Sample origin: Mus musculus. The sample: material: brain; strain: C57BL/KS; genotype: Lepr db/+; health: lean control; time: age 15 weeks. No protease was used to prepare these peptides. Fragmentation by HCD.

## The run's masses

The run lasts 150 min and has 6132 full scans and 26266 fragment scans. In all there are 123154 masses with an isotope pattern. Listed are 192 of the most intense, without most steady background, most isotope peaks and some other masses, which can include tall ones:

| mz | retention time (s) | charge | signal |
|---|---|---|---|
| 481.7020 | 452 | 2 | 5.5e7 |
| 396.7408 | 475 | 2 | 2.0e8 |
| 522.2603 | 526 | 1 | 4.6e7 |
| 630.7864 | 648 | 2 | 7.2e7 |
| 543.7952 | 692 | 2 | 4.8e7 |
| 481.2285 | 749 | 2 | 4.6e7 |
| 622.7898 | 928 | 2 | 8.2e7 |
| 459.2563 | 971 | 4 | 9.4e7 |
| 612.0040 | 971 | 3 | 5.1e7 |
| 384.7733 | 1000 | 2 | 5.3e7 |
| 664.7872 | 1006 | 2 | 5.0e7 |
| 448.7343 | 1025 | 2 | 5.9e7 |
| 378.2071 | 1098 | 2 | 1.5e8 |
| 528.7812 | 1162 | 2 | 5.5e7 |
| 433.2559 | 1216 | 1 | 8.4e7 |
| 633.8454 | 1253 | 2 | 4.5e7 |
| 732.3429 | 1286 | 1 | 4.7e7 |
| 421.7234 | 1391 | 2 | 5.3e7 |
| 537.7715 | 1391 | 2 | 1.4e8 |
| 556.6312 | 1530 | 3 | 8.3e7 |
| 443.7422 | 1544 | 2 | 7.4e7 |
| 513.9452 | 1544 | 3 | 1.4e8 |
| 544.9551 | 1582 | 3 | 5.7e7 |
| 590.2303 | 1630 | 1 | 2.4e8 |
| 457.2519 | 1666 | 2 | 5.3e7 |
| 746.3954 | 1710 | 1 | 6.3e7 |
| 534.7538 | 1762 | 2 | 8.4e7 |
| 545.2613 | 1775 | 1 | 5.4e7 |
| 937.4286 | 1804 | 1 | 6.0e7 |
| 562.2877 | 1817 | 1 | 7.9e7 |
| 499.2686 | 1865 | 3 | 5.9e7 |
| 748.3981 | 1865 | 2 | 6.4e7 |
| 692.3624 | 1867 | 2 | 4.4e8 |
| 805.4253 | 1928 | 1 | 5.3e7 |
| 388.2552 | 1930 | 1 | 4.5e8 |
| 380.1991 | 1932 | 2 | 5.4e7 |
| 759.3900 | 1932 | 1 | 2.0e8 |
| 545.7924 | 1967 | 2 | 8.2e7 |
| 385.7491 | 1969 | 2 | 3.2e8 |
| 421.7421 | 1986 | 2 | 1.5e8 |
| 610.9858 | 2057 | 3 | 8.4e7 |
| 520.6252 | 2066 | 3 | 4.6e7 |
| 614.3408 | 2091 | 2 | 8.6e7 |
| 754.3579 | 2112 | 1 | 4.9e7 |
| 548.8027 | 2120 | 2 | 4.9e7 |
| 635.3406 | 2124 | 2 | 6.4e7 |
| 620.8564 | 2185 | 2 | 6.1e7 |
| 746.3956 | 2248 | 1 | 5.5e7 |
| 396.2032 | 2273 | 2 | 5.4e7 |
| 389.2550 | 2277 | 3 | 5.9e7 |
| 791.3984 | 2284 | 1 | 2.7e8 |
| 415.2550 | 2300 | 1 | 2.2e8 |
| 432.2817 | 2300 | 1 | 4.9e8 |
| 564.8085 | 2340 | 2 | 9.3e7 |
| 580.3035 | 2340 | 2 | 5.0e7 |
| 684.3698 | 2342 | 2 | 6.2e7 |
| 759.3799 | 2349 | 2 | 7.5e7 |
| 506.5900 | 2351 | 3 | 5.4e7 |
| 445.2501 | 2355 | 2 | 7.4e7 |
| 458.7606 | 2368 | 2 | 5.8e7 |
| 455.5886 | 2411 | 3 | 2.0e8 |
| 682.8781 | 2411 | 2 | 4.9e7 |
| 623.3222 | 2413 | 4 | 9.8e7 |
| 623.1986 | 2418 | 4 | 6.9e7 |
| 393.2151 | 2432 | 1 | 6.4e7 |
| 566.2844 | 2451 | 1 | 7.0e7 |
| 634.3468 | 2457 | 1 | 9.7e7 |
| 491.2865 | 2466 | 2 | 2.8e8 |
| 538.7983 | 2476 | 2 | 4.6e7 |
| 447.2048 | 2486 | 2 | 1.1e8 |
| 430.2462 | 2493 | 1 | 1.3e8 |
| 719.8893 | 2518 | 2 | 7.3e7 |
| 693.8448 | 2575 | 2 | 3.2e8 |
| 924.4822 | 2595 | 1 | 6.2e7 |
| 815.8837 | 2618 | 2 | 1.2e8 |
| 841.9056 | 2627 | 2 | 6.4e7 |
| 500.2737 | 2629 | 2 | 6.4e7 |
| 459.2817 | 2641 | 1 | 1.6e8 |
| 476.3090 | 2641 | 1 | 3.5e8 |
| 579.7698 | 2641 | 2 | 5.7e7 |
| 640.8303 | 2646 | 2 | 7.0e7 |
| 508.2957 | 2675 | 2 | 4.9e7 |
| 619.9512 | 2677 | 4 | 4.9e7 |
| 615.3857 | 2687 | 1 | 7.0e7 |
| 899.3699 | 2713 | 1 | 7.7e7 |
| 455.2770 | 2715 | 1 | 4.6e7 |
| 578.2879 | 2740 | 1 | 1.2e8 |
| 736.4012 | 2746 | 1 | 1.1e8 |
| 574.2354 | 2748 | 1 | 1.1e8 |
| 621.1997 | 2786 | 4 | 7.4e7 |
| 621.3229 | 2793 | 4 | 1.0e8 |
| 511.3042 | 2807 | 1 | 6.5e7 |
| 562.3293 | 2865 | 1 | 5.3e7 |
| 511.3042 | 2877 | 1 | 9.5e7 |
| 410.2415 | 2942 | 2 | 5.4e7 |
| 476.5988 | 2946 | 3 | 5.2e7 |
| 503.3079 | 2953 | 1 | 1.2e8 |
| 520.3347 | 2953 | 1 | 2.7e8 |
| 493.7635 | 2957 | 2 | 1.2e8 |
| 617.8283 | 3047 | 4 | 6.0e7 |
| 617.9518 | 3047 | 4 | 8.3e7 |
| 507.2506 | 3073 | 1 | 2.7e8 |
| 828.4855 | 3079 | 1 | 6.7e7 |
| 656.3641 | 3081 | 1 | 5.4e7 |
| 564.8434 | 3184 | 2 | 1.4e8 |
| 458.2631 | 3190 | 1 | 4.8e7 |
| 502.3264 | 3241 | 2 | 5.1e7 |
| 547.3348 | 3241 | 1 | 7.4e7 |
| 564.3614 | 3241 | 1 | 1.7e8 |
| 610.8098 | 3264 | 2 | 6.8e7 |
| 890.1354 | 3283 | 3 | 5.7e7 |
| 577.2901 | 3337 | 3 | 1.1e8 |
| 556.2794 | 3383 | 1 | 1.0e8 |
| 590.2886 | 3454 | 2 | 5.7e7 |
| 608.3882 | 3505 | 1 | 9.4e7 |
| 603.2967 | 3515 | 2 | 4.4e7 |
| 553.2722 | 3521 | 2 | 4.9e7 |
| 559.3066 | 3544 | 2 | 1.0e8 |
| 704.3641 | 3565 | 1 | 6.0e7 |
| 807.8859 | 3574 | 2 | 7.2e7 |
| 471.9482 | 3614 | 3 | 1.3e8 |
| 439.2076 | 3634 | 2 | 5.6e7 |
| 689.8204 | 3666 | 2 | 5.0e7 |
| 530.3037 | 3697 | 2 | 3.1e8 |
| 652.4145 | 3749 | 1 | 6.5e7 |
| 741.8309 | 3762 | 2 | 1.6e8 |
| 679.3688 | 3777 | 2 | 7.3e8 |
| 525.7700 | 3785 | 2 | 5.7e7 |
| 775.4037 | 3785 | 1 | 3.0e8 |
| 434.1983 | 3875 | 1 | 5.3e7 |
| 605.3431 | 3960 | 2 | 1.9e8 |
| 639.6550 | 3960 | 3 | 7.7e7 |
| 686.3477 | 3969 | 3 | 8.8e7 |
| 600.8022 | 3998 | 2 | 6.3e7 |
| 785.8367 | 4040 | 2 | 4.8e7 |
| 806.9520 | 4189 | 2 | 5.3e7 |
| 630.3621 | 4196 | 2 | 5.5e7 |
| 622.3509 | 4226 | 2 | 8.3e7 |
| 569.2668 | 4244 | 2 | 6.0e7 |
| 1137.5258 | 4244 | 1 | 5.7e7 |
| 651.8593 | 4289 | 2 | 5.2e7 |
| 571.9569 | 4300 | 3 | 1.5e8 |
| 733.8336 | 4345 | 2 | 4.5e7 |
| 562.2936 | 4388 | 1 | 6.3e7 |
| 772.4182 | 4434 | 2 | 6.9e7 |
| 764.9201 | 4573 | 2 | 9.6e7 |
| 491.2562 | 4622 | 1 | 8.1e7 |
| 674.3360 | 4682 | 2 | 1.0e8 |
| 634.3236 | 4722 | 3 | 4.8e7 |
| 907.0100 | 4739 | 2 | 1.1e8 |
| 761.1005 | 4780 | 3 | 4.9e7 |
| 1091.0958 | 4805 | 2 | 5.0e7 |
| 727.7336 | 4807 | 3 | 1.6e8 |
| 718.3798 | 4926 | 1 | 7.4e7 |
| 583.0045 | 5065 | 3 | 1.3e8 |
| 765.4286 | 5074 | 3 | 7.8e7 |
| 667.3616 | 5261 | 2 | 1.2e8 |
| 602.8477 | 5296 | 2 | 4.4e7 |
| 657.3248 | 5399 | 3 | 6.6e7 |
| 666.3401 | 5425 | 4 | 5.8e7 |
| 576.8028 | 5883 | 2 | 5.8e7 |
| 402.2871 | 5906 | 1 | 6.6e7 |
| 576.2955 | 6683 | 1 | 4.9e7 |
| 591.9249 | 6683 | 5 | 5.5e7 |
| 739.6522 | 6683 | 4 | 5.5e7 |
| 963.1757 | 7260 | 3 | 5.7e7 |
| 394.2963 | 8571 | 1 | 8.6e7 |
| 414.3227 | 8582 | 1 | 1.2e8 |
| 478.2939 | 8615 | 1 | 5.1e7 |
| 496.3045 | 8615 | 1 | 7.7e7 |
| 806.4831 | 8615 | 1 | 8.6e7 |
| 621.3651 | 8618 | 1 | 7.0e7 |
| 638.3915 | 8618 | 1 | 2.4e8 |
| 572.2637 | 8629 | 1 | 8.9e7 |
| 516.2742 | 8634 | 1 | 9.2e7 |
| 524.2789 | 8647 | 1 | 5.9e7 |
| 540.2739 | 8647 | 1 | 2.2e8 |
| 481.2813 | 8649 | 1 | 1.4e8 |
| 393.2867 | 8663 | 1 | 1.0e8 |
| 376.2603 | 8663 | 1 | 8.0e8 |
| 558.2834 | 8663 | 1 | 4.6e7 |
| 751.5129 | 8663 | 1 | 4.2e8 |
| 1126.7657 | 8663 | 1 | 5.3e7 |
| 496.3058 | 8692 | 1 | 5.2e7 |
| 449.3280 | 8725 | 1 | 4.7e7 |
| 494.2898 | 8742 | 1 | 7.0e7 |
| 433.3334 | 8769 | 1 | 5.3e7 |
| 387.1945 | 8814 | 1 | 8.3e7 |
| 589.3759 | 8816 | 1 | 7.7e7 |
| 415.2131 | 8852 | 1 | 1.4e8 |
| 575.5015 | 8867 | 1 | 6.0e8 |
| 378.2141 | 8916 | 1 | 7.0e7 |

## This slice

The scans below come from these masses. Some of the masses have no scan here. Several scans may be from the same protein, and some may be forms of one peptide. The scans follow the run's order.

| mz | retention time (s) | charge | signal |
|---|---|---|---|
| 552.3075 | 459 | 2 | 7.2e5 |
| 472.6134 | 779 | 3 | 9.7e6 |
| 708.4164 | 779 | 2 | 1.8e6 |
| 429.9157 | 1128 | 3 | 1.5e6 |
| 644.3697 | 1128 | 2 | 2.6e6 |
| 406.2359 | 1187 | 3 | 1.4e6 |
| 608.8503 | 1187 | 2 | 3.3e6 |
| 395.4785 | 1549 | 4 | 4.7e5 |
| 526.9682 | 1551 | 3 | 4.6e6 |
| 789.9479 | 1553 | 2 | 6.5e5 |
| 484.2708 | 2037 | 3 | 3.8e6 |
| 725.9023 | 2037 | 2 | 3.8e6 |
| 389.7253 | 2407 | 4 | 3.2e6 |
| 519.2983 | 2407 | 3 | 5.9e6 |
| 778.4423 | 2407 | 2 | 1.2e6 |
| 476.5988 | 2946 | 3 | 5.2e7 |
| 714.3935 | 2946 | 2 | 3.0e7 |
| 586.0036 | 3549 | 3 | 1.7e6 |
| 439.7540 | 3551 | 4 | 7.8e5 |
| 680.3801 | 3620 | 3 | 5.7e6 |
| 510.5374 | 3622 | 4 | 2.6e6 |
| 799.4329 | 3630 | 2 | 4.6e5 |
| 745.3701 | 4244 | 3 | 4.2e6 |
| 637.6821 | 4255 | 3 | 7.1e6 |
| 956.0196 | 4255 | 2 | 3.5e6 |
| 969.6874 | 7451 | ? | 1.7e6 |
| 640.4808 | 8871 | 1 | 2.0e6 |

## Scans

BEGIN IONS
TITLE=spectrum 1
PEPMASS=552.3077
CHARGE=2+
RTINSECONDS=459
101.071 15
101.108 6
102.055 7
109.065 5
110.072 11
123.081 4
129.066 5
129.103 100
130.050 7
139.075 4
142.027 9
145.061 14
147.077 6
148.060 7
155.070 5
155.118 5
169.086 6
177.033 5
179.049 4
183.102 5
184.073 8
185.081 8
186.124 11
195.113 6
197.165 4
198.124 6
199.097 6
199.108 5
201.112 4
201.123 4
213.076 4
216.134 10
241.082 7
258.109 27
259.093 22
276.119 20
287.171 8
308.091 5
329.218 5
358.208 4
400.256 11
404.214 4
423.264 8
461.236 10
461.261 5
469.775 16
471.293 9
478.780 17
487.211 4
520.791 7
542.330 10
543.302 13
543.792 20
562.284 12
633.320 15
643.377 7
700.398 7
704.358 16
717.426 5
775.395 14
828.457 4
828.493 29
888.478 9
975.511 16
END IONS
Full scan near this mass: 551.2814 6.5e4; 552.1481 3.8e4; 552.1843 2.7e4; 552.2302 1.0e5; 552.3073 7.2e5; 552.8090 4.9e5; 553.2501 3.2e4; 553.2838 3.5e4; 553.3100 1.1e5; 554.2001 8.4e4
Matched peaks: 148.060 (y(1) +E), 276.119 (y(2) +Q), 404.214 (y(3) +K), 461.236 (y(4) +G), 562.284 (y(5) +T), 633.320 (y(6) +A), 704.358 (y(7) +A), 775.395 (y(8) +A), 888.478 (y(9) +L), 975.511 (y(10) +S), 216.134 (b(2) +KS), 329.218 (b(3) +L), 400.256 (b(4) +A), 471.293 (b(5) +A), 542.330 (b(6) +A), 643.377 (b(7) +T), 700.398 (b(8) +G), 828.493 (b(9) +K), 478.780 (b(10)(2+) +Q), 130.050 (y(1)-18), 258.109 (y(2)-18), 259.093 (y(2)-17), 198.124 (b(2)-18), 199.108 (b(2)-17), 469.775 (b(10)-18(2+)), 101.108 (a(1)), 543.302 (precursor-18(2+)), 543.792 (precursor-17(2+)), 186.124 (internal GK), 201.123 (internal SL), 287.171 (internal TGK), 358.208 (internal ATGK), 101.071 (imm. Q), 102.055 (imm. E)
Potential peptides:
1. KSLAAATGKQE (99%)
Source protein: Somatostatin (Sst, P60041)

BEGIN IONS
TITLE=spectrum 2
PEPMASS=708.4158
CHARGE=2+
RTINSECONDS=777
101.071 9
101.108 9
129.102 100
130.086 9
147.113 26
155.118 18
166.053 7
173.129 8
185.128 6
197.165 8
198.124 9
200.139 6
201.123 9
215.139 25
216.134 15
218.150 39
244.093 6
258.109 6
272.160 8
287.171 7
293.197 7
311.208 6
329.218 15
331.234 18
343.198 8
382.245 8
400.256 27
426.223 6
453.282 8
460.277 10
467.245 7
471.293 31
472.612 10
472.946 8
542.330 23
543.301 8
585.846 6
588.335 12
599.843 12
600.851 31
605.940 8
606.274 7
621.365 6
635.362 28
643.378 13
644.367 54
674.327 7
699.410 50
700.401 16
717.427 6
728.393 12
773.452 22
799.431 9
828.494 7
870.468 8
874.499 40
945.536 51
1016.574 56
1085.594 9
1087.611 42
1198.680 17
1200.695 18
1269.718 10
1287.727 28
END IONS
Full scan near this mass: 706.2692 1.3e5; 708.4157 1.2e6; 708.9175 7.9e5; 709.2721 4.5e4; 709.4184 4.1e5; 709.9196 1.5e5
Relative to scan 1, the neutral mass is about 312.22 Da heavier. Shared peaks include that scan's b(2), b(3), b(4), b(5), b(6), b(7), b(8) and b(9). Shifted by that mass: scan 1's y(1) to 460.277 (y(4) here), y(2) to 588.335 (y(5) here), y(4) to 773.452 (y(7) here), y(5) to 874.499 (y(8) here), y(6) to 945.536 (y(9) here).
Matched peaks: 147.113 (y(1) +K), 218.150 (y(2) +A), 331.234 (y(3) +L), 460.277 (y(4) +E), 588.335 (y(5) +Q), 773.452 (y(7) +GK), 874.499 (y(8) +T), 945.536 (y(9) +A), 1016.574 (y(10) +A), 1087.611 (y(11) +A), 1200.695 (y(12) +L), 600.851 (y(12)(2+)), 1287.727 (y(13) +S), 644.367 (y(13)(2+)), 216.134 (b(2) +KS), 329.218 (b(3) +L), 400.256 (b(4) +A), 471.293 (b(5) +A), 542.330 (b(6) +A), 643.378 (b(7) +T), 700.401 (b(8) +G), 828.494 (b(9) +K), 1085.594 (b(11) +QE), 543.301 (b(11)(2+)), 1198.680 (b(12) +L), 599.843 (b(12)(2+)), 1269.718 (b(13) +A), 635.362 (b(13)(2+)), 129.102 (y(1)-18), 130.086 (y(1)-17), 200.139 (y(2)-18), 201.123 (y(2)-17), 198.124 (b(2)-18), 311.208 (b(3)-18), 382.245 (b(4)-18), 453.282 (b(5)-18), 101.108 (a(1)), 699.410 (precursor-18(2+)), 185.128 (internal LA), 258.109 (internal QE), 272.160 (internal SLA), 287.171 (internal TGK), 343.198 (internal SLAA), 101.071 (imm. Q)
Potential peptides:
1. KSLAAATGKQELAK (99%)
Source protein: Somatostatin (Sst, P60041)

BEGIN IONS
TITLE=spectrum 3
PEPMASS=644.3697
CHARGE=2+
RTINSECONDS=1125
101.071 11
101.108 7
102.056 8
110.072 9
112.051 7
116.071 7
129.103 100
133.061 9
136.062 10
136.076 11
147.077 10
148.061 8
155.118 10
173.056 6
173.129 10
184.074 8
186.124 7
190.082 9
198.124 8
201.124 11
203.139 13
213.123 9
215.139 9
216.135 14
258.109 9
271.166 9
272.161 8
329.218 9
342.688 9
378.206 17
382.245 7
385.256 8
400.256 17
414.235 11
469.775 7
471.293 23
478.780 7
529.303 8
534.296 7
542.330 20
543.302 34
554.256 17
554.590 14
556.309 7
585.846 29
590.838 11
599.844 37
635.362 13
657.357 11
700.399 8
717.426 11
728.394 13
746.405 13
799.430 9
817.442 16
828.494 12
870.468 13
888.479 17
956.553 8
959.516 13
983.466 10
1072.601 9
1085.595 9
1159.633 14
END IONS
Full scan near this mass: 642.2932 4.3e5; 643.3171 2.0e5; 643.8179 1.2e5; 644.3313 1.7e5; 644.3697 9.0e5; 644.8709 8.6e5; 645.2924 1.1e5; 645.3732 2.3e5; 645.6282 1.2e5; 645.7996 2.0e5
Compared with scan 2, the neutral mass is about 128.09 Da lighter. Shared peaks include scan 2's b(4), b(5), b(6), b(8), b(9), b(11), b(11)(2+) and b(12)(2+). Moved by the same mass: that scan's y(3) to 203.139 (y(2) here), y(8) to 746.405 (y(7) here), y(9) to 817.442 (y(8) here), y(10) to 888.479 (y(9) here), y(11) to 959.516 (y(10) here).
Matched peaks: 203.139 (y(2) +LA), 746.405 (y(7)), 817.442 (y(8) +A), 888.479 (y(9) +A), 959.516 (y(10) +A), 1072.601 (y(11) +L), 1159.633 (y(12) +S), 216.135 (b(2) +KS), 329.218 (b(3) +L), 400.256 (b(4) +A), 471.293 (b(5) +A), 542.330 (b(6) +A), 700.399 (b(8) +TG), 828.494 (b(9) +K), 956.553 (b(10) +Q), 478.780 (b(10)(2+)), 1085.595 (b(11) +E), 543.302 (b(11)(2+)), 599.844 (b(12)(2+) +L), 728.394 (y(7)-18), 799.430 (y(8)-18), 870.468 (y(9)-18), 198.124 (b(2)-18), 382.245 (b(4)-18), 469.775 (b(10)-18(2+)), 534.296 (b(11)-18(2+)), 590.838 (b(12)-18(2+)), 101.108 (a(1)), 635.362 (precursor-18(2+)), 173.129 (internal SL-28), 186.124 (internal GK), 201.124 (internal SL), 258.109 (internal QE), 272.161 (internal SLA), 101.071 (imm. Q), 102.056 (imm. E)
Potential peptides:
1. KSLAAATGKQELA (99%)
Source protein: Somatostatin (Sst, P60041)

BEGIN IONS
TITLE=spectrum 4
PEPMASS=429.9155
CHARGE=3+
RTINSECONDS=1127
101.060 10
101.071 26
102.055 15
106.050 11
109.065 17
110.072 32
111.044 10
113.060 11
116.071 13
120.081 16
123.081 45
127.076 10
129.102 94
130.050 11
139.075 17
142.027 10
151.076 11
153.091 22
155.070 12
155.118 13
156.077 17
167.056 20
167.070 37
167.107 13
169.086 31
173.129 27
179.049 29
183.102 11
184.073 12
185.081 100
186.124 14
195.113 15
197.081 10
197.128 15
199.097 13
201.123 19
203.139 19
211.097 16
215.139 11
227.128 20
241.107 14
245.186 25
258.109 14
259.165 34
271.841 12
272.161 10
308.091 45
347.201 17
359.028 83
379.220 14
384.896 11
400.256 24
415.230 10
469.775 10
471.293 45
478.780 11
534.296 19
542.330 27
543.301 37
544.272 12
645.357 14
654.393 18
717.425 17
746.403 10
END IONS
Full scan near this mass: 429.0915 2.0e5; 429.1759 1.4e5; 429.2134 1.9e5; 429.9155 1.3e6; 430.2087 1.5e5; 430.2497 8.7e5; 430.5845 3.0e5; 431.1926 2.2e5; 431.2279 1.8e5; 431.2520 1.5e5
The same neutral mass as scan 3, in a different charge state and at about the same time. The peaks in common include that scan's b(4), b(5), b(6), b(10)(2+), b(11)(2+), y(2) and y(7).
Matched peaks: 203.139 (y(2) +LA), 645.357 (y(6)), 746.403 (y(7) +T), 400.256 (b(4)), 471.293 (b(5) +A), 542.330 (b(6) +A), 478.780 (b(10)(2+)), 543.301 (b(11)(2+) +E), 469.775 (b(10)-18(2+)), 534.296 (b(11)-18(2+)), 101.071 (imm. Q), 102.055 (imm. E)
Potential peptides:
1. KSLAAATGKQELA (99%)
Source protein: Somatostatin (Sst, P60041)

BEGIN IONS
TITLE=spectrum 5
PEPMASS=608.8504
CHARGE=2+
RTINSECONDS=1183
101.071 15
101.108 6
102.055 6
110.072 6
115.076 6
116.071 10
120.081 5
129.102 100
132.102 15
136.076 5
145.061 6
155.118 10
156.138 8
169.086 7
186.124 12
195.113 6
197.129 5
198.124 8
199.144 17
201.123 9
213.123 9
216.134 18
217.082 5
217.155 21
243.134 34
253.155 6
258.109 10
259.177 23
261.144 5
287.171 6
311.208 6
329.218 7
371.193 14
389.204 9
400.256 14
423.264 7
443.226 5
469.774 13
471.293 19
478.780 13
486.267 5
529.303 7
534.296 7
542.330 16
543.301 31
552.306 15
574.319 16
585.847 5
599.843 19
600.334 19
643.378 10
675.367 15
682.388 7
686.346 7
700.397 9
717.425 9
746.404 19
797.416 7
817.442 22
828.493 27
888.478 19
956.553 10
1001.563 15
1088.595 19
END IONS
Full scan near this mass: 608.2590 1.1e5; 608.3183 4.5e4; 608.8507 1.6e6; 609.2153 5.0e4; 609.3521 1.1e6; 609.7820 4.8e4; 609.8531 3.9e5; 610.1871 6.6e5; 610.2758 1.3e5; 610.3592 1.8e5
Relative to scan 4, this peptide measures about 71.04 Da lighter. Recurring here: scan 4's b(4), b(5), b(6), b(10)(2+) and b(11)(2+). Shifted by that mass: that scan's y(2) to 132.102 (y(1) here), y(6) to 574.319 (y(5) here), y(7) to 675.367 (y(6) here).
Matched peaks: 132.102 (y(1) +L), 261.144 (y(2) +E), 389.204 (y(3) +Q), 574.319 (y(5) +GK), 675.367 (y(6) +T), 746.404 (y(7) +A), 817.442 (y(8) +A), 888.478 (y(9) +A), 1001.563 (y(10) +L), 1088.595 (y(11) +S), 216.134 (b(2) +KS), 329.218 (b(3) +L), 400.256 (b(4) +A), 471.293 (b(5) +A), 542.330 (b(6) +A), 643.378 (b(7) +T), 700.397 (b(8) +G), 828.493 (b(9) +K), 956.553 (b(10) +Q), 478.780 (b(10)(2+)), 543.301 (b(11)(2+) +E), 243.134 (y(2)-18), 371.193 (y(3)-18), 198.124 (b(2)-18), 311.208 (b(3)-18), 682.388 (b(8)-18), 469.774 (b(10)-18(2+)), 534.296 (b(11)-18(2+)), 101.108 (a(1)), 599.843 (precursor-18(2+)), 600.334 (precursor-17(2+)), 186.124 (internal GK), 201.123 (internal SL), 258.109 (internal QE), 287.171 (internal TGK), 443.226 (internal GKQE), 101.071 (imm. Q), 102.055 (imm. E)
Potential peptides:
1. KSLAAATGKQEL (99%)
Source protein: Somatostatin (Sst, P60041)

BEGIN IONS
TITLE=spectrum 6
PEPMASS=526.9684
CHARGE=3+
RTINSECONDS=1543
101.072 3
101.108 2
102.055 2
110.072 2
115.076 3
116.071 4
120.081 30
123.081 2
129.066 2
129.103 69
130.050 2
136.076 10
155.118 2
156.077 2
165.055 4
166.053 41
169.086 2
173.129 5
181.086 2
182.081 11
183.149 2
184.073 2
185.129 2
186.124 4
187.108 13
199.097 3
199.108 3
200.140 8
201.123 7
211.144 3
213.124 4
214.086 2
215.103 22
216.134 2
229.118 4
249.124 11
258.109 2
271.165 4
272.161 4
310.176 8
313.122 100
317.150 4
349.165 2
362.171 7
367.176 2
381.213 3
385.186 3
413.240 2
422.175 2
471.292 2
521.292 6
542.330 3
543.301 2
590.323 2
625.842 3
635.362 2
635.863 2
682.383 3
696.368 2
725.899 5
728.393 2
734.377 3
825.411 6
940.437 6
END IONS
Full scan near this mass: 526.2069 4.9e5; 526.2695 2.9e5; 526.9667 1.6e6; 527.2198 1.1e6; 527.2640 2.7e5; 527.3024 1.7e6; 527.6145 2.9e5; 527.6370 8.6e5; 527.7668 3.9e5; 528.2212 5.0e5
Compared with scan 2, the neutral mass is about 163.07 Da heavier. Shared peaks include that scan's b(2), b(5), b(6), b(11)(2+) and b(13)(2+). Moved by the same mass, divided by the ion's charge: scan 2's y(1) to 310.176 (y(2) here), y(2) to 381.213 (y(3) here), y(12)(2+) to 682.383 (y(13)(2+) here), y(13)(2+) to 725.899 (y(14)(2+) here).
Matched peaks: 182.081 (y(1) +Y), 310.176 (y(2) +K), 381.213 (y(3) +A), 590.323 (y(11)(2+)), 625.842 (y(12)(2+) +A), 682.383 (y(13)(2+) +L), 725.899 (y(14)(2+) +S), 216.134 (b(2) +KS), 471.292 (b(5) +LAA), 542.330 (b(6) +A), 543.301 (b(11)(2+)), 635.362 (b(13)(2+) +LA), 734.377 (y(6)-17), 199.108 (b(2)-17), 101.108 (a(1)), 521.292 (precursor-17(3+)), 101.072 (imm. Q), 102.055 (imm. E), 136.076 (imm. Y), 635.863 (b(13)(2+)+i)
Potential peptides:
1. KSLAAATGKQELAKY (90%)
Source protein: Somatostatin (Sst, P60041)

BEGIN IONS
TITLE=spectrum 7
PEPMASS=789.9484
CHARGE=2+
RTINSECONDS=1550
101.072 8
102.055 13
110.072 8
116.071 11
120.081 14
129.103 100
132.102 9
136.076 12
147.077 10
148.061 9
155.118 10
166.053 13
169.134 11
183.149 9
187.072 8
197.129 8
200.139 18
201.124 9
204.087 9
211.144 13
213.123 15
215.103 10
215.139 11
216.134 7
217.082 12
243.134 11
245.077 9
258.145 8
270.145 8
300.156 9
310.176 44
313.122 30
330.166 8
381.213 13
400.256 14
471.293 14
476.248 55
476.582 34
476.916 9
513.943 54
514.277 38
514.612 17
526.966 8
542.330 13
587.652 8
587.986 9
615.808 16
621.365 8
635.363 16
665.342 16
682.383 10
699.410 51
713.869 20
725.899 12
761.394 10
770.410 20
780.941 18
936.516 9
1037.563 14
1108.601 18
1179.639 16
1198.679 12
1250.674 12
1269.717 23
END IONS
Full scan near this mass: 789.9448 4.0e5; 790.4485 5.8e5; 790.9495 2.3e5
The same neutral mass as scan 6, in a different charge state and at about the same time. Shared peaks include scan 6's b(2), b(5), b(6), b(13)(2+), y(2), y(3), y(13)(2+) and y(14)(2+).
Matched peaks: 310.176 (y(2) +KY), 381.213 (y(3) +A), 936.516 (y(8)), 1037.563 (y(9) +T), 1108.601 (y(10) +A), 1179.639 (y(11) +A), 1250.674 (y(12) +A), 682.383 (y(13)(2+) +L), 725.899 (y(14)(2+) +S), 216.134 (b(2) +KS), 400.256 (b(4) +LA), 471.293 (b(5) +A), 542.330 (b(6) +A), 1198.679 (b(12)), 1269.717 (b(13) +A), 635.363 (b(13)(2+)), 699.410 (b(14)(2+) +K), 780.941 (precursor-18(2+)), 101.072 (imm. Q), 102.055 (imm. E), 136.076 (imm. Y)
Potential peptides:
1. KSLAAATGKQELAKY (99%)
Source protein: Somatostatin (Sst, P60041)

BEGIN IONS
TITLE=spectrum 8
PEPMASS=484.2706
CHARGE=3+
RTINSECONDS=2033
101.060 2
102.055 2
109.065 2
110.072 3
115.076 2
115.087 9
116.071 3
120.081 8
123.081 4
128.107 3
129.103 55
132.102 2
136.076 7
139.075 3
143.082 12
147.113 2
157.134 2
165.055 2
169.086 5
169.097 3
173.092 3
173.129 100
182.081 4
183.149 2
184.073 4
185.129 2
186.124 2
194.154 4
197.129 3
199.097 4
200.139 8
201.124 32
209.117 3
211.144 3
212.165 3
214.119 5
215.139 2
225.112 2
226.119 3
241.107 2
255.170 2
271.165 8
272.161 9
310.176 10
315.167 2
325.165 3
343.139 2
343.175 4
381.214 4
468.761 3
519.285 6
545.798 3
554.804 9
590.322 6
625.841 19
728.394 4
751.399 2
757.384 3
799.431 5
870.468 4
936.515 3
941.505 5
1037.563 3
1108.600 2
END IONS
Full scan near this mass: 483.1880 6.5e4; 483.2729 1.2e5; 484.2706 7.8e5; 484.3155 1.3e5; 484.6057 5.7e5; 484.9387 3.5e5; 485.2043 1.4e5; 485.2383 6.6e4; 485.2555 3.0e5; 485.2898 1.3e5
Relative to scan 7, the neutral mass is about 128.09 Da lighter. Shared peaks include scan 7's y(2), y(3), y(8), y(9) and y(10). Shifted by that mass: that scan's b(4) to 272.161 (b(3) here).
Matched peaks: 182.081 (y(1) +Y), 310.176 (y(2) +K), 381.214 (y(3) +A), 751.399 (y(6) +QEL), 936.515 (y(8) +GK), 468.761 (y(8)(2+)), 1037.563 (y(9) +T), 519.285 (y(9)(2+)), 1108.600 (y(10) +A), 554.804 (y(10)(2+)), 590.322 (y(11)(2+) +A), 625.841 (y(12)(2+) +A), 201.124 (b(2) +SL), 272.161 (b(3) +A), 545.798 (y(10)-18(2+)), 173.129 (a(2)), 115.087 (internal AA-28), 143.082 (internal AA), 157.134 (internal LA-28), 173.092 (internal AT), 185.129 (internal LA), 186.124 (internal GK), 200.139 (internal AK), 214.119 (internal AAA), 315.167 (internal AAAT), 102.055 (imm. E), 136.076 (imm. Y)
Potential peptides:
1. SLAAATGKQELAKY (99%)
Source protein: Somatostatin (Sst, P60041)

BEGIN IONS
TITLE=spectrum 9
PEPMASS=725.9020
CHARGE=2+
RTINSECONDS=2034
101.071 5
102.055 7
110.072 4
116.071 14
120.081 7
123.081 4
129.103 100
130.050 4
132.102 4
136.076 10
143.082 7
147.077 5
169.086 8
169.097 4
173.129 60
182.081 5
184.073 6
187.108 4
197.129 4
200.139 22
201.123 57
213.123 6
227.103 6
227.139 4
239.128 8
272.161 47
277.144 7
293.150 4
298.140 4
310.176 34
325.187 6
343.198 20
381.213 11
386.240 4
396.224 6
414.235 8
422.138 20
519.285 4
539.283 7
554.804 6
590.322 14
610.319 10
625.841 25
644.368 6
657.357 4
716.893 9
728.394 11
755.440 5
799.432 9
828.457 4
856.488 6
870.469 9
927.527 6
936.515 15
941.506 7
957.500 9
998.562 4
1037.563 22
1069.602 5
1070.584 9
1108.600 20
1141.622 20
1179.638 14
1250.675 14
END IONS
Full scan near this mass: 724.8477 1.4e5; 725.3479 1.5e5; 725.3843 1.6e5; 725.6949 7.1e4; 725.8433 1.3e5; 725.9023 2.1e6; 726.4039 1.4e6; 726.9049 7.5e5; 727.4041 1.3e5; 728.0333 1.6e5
The same neutral mass as scan 8, in a different charge state and at about the same time. Recurring here: that scan's y(3), y(8), y(9), y(9)(2+), y(10), y(10)(2+), y(11)(2+) and y(12)(2+).
Matched peaks: 182.081 (y(1) +Y), 310.176 (y(2) +K), 381.213 (y(3) +A), 936.515 (y(8)), 1037.563 (y(9) +T), 519.285 (y(9)(2+)), 1108.600 (y(10) +A), 554.804 (y(10)(2+)), 1179.638 (y(11) +A), 590.322 (y(11)(2+)), 1250.675 (y(12) +A), 625.841 (y(12)(2+)), 201.123 (b(2) +SL), 272.161 (b(3) +A), 343.198 (b(4) +A), 414.235 (b(5) +A), 828.457 (b(9)), 957.500 (b(10) +E), 1070.584 (b(11) +L), 1141.622 (b(12) +A), 293.150 (y(2)-17), 325.187 (b(4)-18), 396.224 (b(5)-18), 173.129 (a(2)), 386.240 (a(5)), 716.893 (precursor-18(2+)), 143.082 (internal AA), 200.139 (internal AK), 101.071 (imm. Q), 102.055 (imm. E), 136.076 (imm. Y)
Potential peptides:
1. SLAAATGKQELAKY (99%)
Source protein: Somatostatin (Sst, P60041)

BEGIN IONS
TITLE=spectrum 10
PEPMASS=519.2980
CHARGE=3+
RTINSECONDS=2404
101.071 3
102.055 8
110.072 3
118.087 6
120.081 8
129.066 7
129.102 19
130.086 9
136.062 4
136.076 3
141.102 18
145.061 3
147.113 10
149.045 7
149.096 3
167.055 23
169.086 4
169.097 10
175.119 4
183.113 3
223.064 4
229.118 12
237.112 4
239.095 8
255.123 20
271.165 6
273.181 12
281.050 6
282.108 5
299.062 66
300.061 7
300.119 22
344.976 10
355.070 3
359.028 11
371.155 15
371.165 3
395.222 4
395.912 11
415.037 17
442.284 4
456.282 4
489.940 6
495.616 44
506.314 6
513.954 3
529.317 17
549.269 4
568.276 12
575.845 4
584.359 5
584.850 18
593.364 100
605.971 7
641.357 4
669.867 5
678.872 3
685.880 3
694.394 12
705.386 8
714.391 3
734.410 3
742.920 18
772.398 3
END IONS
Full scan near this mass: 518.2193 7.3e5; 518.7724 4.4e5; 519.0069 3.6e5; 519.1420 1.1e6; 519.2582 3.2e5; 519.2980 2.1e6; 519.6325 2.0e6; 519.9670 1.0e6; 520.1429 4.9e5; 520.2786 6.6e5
Matched peaks: 147.113 (y(1) +K), 593.364 (y(9)(2+)), 694.394 (y(11)(2+) +SD), 742.920 (y(12)(2+) +P), 495.616 (y(12)(3+)), 169.097 (b(2) +AP), 371.155 (b(4) +SD), 641.357 (b(11)(2+)), 705.386 (b(12)(2+) +Q), 129.102 (y(1)-18), 130.086 (y(1)-17), 584.850 (y(9)-17(2+)), 685.880 (y(11)-17(2+)), 734.410 (y(12)-17(2+)), 141.102 (a(2)), 282.108 (internal PSD-18), 300.119 (internal PSD), 101.071 (imm. Q), 120.081 (imm. F)
Potential peptides:
1. APSDPRLRQFLQK (90%)
Source protein: Somatostatin (Sst, P60041)

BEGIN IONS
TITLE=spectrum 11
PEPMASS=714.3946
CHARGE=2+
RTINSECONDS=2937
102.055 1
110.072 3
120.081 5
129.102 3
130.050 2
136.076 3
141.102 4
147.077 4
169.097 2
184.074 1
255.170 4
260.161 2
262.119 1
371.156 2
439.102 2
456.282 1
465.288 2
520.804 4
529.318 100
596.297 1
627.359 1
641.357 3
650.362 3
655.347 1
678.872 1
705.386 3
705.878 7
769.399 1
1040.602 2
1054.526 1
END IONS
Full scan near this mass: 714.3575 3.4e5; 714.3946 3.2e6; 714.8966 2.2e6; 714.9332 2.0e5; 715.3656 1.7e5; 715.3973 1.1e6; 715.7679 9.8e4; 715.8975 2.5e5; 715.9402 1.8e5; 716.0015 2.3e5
Relative to scan 10, the neutral mass is about 128.10 Da lighter. Shared peaks include scan 10's b(2), b(4) and b(11)(2+). Shifted by that mass, divided by the ion's charge: that scan's y(9)(2+) to 529.318 (y(8)(2+) here), y(12)(2+) to 678.872 (y(11)(2+) here).
Matched peaks: 147.077 (y(1) +Q), 260.161 (y(2) +L), 529.318 (y(8)(2+)), 678.872 (y(11)(2+) +PSD), 169.097 (b(2) +AP), 371.156 (b(4) +SD), 641.357 (b(11)(2+)), 130.050 (y(1)-17), 1040.602 (y(8)-17), 520.804 (y(8)-17(2+)), 141.102 (a(2)), 705.386 (precursor-18(2+)), 705.878 (precursor-17(2+)), 120.081 (imm. F)
Potential peptides:
1. APSDPRLRQFLQ (90%)
Source protein: Somatostatin (Sst, P60041)

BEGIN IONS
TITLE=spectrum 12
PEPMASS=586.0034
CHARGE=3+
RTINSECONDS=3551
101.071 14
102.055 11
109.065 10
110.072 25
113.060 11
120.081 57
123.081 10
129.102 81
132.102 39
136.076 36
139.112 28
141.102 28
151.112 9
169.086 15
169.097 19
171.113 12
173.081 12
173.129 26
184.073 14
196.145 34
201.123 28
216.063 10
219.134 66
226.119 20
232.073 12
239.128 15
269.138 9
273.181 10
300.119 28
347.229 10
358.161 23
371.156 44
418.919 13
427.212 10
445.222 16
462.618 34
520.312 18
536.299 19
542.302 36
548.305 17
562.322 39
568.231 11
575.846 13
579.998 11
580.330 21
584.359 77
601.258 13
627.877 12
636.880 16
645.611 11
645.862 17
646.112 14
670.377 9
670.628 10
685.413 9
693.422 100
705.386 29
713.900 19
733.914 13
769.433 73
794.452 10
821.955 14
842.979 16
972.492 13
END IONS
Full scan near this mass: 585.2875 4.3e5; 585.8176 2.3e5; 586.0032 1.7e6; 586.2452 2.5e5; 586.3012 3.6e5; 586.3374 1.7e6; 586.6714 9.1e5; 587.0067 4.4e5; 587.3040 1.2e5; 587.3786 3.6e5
Relative to scan 10, the neutral mass is about 200.12 Da heavier. Shared peaks include scan 10's b(2), b(4) and b(12)(2+). Shifted by that mass, divided by the ion's charge: scan 10's y(1) to 347.229 (y(3) here), y(9)(2+) to 693.422 (y(11)(2+) here), y(11)(2+) to 794.452 (y(13)(2+) here), y(12)(2+) to 842.979 (y(14)(2+) here), y(12)(3+) to 562.322 (y(14)(3+) here).
Matched peaks: 132.102 (y(1) +L), 219.134 (y(2) +S), 347.229 (y(3) +K), 693.422 (y(11)(2+)), 794.452 (y(13)(2+) +SD), 842.979 (y(14)(2+) +P), 562.322 (y(14)(3+)), 169.097 (b(2) +AP), 371.156 (b(4) +SD), 705.386 (b(12)(2+)), 769.433 (b(13)(2+) +K), 201.123 (y(2)-18), 141.102 (a(2)), 579.998 (precursor-18(3+)), 580.330 (precursor-17(3+)), 300.119 (internal PSD), 101.071 (imm. Q), 120.081 (imm. F)
Potential peptides:
1. APSDPRLRQFLQKSL (90%)
Source protein: Somatostatin (Sst, P60041)

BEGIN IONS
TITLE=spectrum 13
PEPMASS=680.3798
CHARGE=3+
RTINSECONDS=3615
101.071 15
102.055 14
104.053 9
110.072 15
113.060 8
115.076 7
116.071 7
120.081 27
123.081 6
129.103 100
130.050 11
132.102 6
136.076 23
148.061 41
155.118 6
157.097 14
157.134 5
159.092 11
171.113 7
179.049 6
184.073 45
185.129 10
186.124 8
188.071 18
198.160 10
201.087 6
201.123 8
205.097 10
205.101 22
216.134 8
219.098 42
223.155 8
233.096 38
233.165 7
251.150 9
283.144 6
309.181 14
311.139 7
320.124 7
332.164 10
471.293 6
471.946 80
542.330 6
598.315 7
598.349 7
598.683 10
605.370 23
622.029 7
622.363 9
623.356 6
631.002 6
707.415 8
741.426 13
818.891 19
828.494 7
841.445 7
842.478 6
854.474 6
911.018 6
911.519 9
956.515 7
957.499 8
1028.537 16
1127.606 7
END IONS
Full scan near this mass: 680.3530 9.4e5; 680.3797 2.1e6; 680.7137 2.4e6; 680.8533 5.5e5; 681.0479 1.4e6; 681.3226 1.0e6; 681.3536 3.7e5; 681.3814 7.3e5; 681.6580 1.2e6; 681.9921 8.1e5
Relative to scan 6, this peptide measures about 460.23 Da heavier. The peaks in common include scan 6's b(2), b(5) and b(6). Moved by the same mass: scan 6's y(3) to 841.445 (y(7) here).
Matched peaks: 148.061 (y(1) +E), 219.098 (y(2) +A), 841.445 (y(7)), 216.134 (b(2) +KS), 471.293 (b(5) +LAA), 542.330 (b(6) +A), 828.494 (b(9) +TGK), 854.474 (b(16)(2+)), 911.018 (b(17)(2+) +L), 130.050 (y(1)-18), 201.087 (y(2)-18), 101.071 (imm. Q), 102.055 (imm. E), 120.081 (imm. F), 136.076 (imm. Y), 911.519 (b(17)(2+)+i)
Potential peptides:
1. KSLAAATGKQELAKYFLAE (90%)
Source protein: Somatostatin (Sst, P60041)

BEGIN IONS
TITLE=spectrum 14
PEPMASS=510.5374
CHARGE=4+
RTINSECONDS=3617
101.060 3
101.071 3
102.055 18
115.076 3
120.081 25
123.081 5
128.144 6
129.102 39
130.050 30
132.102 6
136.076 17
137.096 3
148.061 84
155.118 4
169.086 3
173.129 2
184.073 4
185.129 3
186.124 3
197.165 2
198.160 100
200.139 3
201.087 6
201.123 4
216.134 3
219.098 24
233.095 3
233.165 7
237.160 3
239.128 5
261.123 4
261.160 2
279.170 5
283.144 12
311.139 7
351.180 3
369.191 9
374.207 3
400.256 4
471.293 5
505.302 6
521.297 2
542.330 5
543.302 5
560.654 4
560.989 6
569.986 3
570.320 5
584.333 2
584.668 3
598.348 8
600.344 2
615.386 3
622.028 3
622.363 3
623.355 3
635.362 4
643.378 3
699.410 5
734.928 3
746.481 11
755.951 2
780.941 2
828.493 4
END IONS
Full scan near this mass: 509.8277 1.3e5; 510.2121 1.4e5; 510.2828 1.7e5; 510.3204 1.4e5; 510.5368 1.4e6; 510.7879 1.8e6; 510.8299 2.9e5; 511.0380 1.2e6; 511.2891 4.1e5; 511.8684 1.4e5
The same neutral mass as scan 13, in a different charge state and at about the same time. The peaks in common include that scan's b(2), b(5), b(6), b(9), y(1) and y(2).
Matched peaks: 148.061 (y(1) +E), 219.098 (y(2) +A), 216.134 (b(2) +KS), 400.256 (b(4) +LA), 471.293 (b(5) +A), 542.330 (b(6) +A), 643.378 (b(7) +T), 828.493 (b(9) +GK), 543.302 (b(11)(2+) +QE), 635.362 (b(13)(2+) +LA), 699.410 (b(14)(2+) +K), 780.941 (b(15)(2+) +Y), 569.986 (b(16)(3+) +F), 130.050 (y(1)-18), 201.087 (y(2)-18), 615.386 (a(7)), 101.071 (imm. Q), 102.055 (imm. E), 120.081 (imm. F), 136.076 (imm. Y), 570.320 (b(16)(3+)+i)
Potential peptides:
1. KSLAAATGKQELAKYFLAE (99%)
Source protein: Somatostatin (Sst, P60041)

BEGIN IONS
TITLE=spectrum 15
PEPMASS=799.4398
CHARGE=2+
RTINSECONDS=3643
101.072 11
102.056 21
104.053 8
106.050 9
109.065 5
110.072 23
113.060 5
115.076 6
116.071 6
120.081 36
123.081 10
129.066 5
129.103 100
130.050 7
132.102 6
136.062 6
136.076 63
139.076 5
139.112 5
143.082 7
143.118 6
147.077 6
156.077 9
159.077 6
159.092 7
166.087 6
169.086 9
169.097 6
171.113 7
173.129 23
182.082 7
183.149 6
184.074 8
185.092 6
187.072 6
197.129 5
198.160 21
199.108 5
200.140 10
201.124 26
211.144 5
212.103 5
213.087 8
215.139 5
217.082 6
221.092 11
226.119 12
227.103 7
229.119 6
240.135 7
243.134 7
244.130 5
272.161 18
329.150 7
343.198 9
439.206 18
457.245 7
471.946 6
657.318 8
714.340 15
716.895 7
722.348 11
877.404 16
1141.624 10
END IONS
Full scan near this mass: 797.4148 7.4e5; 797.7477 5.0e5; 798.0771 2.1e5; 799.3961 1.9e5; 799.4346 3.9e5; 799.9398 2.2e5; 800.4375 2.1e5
Compared with scan 8, the neutral mass is about 147.08 Da heavier. Recurring here: scan 8's b(2) and b(3). Moved by the same mass: scan 8's y(1) to 329.150 (y(2) here), y(2) to 457.245 (y(3) here).
Matched peaks: 166.087 (y(1) +F), 329.150 (y(2) +Y), 457.245 (y(3) +K), 201.124 (b(2) +SL), 272.161 (b(3) +A), 343.198 (b(4) +A), 1141.624 (b(12)), 716.895 (b(14)(2+) +KY), 173.129 (a(2)), 226.119 (internal AAT-18), 244.130 (internal AAT), 101.072 (imm. Q), 102.056 (imm. E), 120.081 (imm. F), 136.076 (imm. Y)
Potential peptides:
1. SLAAATGKQELAKYF (90%)
Source protein: Somatostatin (Sst, P60041)

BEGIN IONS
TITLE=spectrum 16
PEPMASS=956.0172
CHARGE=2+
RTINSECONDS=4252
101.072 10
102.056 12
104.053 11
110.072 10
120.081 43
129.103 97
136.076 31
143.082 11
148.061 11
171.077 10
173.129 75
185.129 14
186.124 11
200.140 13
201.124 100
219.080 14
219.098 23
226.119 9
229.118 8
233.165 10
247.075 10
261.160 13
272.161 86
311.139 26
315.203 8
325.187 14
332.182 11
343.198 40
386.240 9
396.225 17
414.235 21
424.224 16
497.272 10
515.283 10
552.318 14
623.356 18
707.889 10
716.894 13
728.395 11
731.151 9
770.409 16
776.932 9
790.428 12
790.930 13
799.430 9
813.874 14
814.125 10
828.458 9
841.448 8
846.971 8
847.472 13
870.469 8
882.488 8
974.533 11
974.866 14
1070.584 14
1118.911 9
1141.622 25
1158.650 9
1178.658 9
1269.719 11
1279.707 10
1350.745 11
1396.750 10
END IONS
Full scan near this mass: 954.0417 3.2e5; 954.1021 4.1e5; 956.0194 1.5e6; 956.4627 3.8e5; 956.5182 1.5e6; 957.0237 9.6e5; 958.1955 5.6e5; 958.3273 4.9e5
Against scan 13, the neutral mass is about 128.10 Da lighter. Shared peaks include that scan's y(1), y(2) and y(7). Shifted by that mass, divided by the ion's charge: that scan's b(5) to 343.198 (b(4) here), b(6) to 414.235 (b(5) here), b(16)(2+) to 790.428 (b(15)(2+) here), b(17)(2+) to 846.971 (b(16)(2+) here).
Matched peaks: 148.061 (y(1) +E), 219.098 (y(2) +A), 332.182 (y(3) +L), 770.409 (y(6) +KYF), 841.448 (y(7) +A), 1396.750 (y(12)), 201.124 (b(2) +SL), 272.161 (b(3) +A), 343.198 (b(4) +A), 414.235 (b(5) +A), 515.283 (b(6) +T), 828.458 (b(9) +GKQ), 1070.584 (b(11) +EL), 1141.622 (b(12) +A), 1269.719 (b(13) +K), 716.894 (b(14)(2+) +Y), 790.428 (b(15)(2+) +F), 846.971 (b(16)(2+) +L), 882.488 (b(17)(2+) +A), 325.187 (b(4)-18), 396.225 (b(5)-18), 497.272 (b(6)-18), 707.889 (b(14)-18(2+)), 173.129 (a(2)), 315.203 (a(4)), 386.240 (a(5)), 143.082 (internal AA), 185.129 (internal LA), 186.124 (internal GK), 200.140 (internal AK), 233.165 (internal FL-28), 261.160 (internal FL), 311.139 (internal YF), 424.224 (internal YFL), 552.318 (internal KYFL), 101.072 (imm. Q), 102.056 (imm. E), 120.081 (imm. F), 136.076 (imm. Y), 790.930 (b(15)(2+)+i), 847.472 (b(16)(2+)+i)
Potential peptides:
1. SLAAATGKQELAKYFLAE (99%)
Source protein: Somatostatin (Sst, P60041)

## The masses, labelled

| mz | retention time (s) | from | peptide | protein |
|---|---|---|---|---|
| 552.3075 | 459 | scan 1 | KSLAAATGKQE | Sst |
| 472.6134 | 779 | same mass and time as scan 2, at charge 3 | KSLAAATGKQELAK | Sst |
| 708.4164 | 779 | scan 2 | KSLAAATGKQELAK | Sst |
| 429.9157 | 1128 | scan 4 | KSLAAATGKQELA | Sst |
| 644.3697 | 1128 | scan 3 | KSLAAATGKQELA | Sst |
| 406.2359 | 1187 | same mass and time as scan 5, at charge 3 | KSLAAATGKQEL | Sst |
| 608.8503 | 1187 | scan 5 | KSLAAATGKQEL | Sst |
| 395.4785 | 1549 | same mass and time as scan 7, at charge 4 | KSLAAATGKQELAKY | Sst |
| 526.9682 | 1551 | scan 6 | KSLAAATGKQELAKY | Sst |
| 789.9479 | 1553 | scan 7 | KSLAAATGKQELAKY | Sst |
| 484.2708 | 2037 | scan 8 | SLAAATGKQELAKY | Sst |
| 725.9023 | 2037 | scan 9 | SLAAATGKQELAKY | Sst |
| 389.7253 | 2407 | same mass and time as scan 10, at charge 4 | APSDPRLRQFLQK | Sst |
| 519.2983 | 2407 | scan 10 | APSDPRLRQFLQK | Sst |
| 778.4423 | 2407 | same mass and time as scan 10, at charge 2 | APSDPRLRQFLQK | Sst |
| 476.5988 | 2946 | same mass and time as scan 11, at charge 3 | APSDPRLRQFLQ | Sst |
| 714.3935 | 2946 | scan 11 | APSDPRLRQFLQ | Sst |
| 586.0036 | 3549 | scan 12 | APSDPRLRQFLQKSL | Sst |
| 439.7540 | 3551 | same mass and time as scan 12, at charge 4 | APSDPRLRQFLQKSL | Sst |
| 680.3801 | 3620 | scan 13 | KSLAAATGKQELAKYFLAE | Sst |
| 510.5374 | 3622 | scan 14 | KSLAAATGKQELAKYFLAE | Sst |
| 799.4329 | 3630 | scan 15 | SLAAATGKQELAKYF | Sst |
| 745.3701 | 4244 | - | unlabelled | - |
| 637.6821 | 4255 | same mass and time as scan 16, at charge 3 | SLAAATGKQELAKYFLAE | Sst |
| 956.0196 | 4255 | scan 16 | SLAAATGKQELAKYFLAE | Sst |
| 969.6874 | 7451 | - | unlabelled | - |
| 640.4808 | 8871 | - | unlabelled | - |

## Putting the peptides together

- Scans 1, 2, 3, 4, 5, 6, 7, 8, 9, 10, 11, 12, 13, 14, 15 and 16: 12 peptides of Somatostatin (Sst, P60041). These scans cover residues 25-55 of its 116 residues.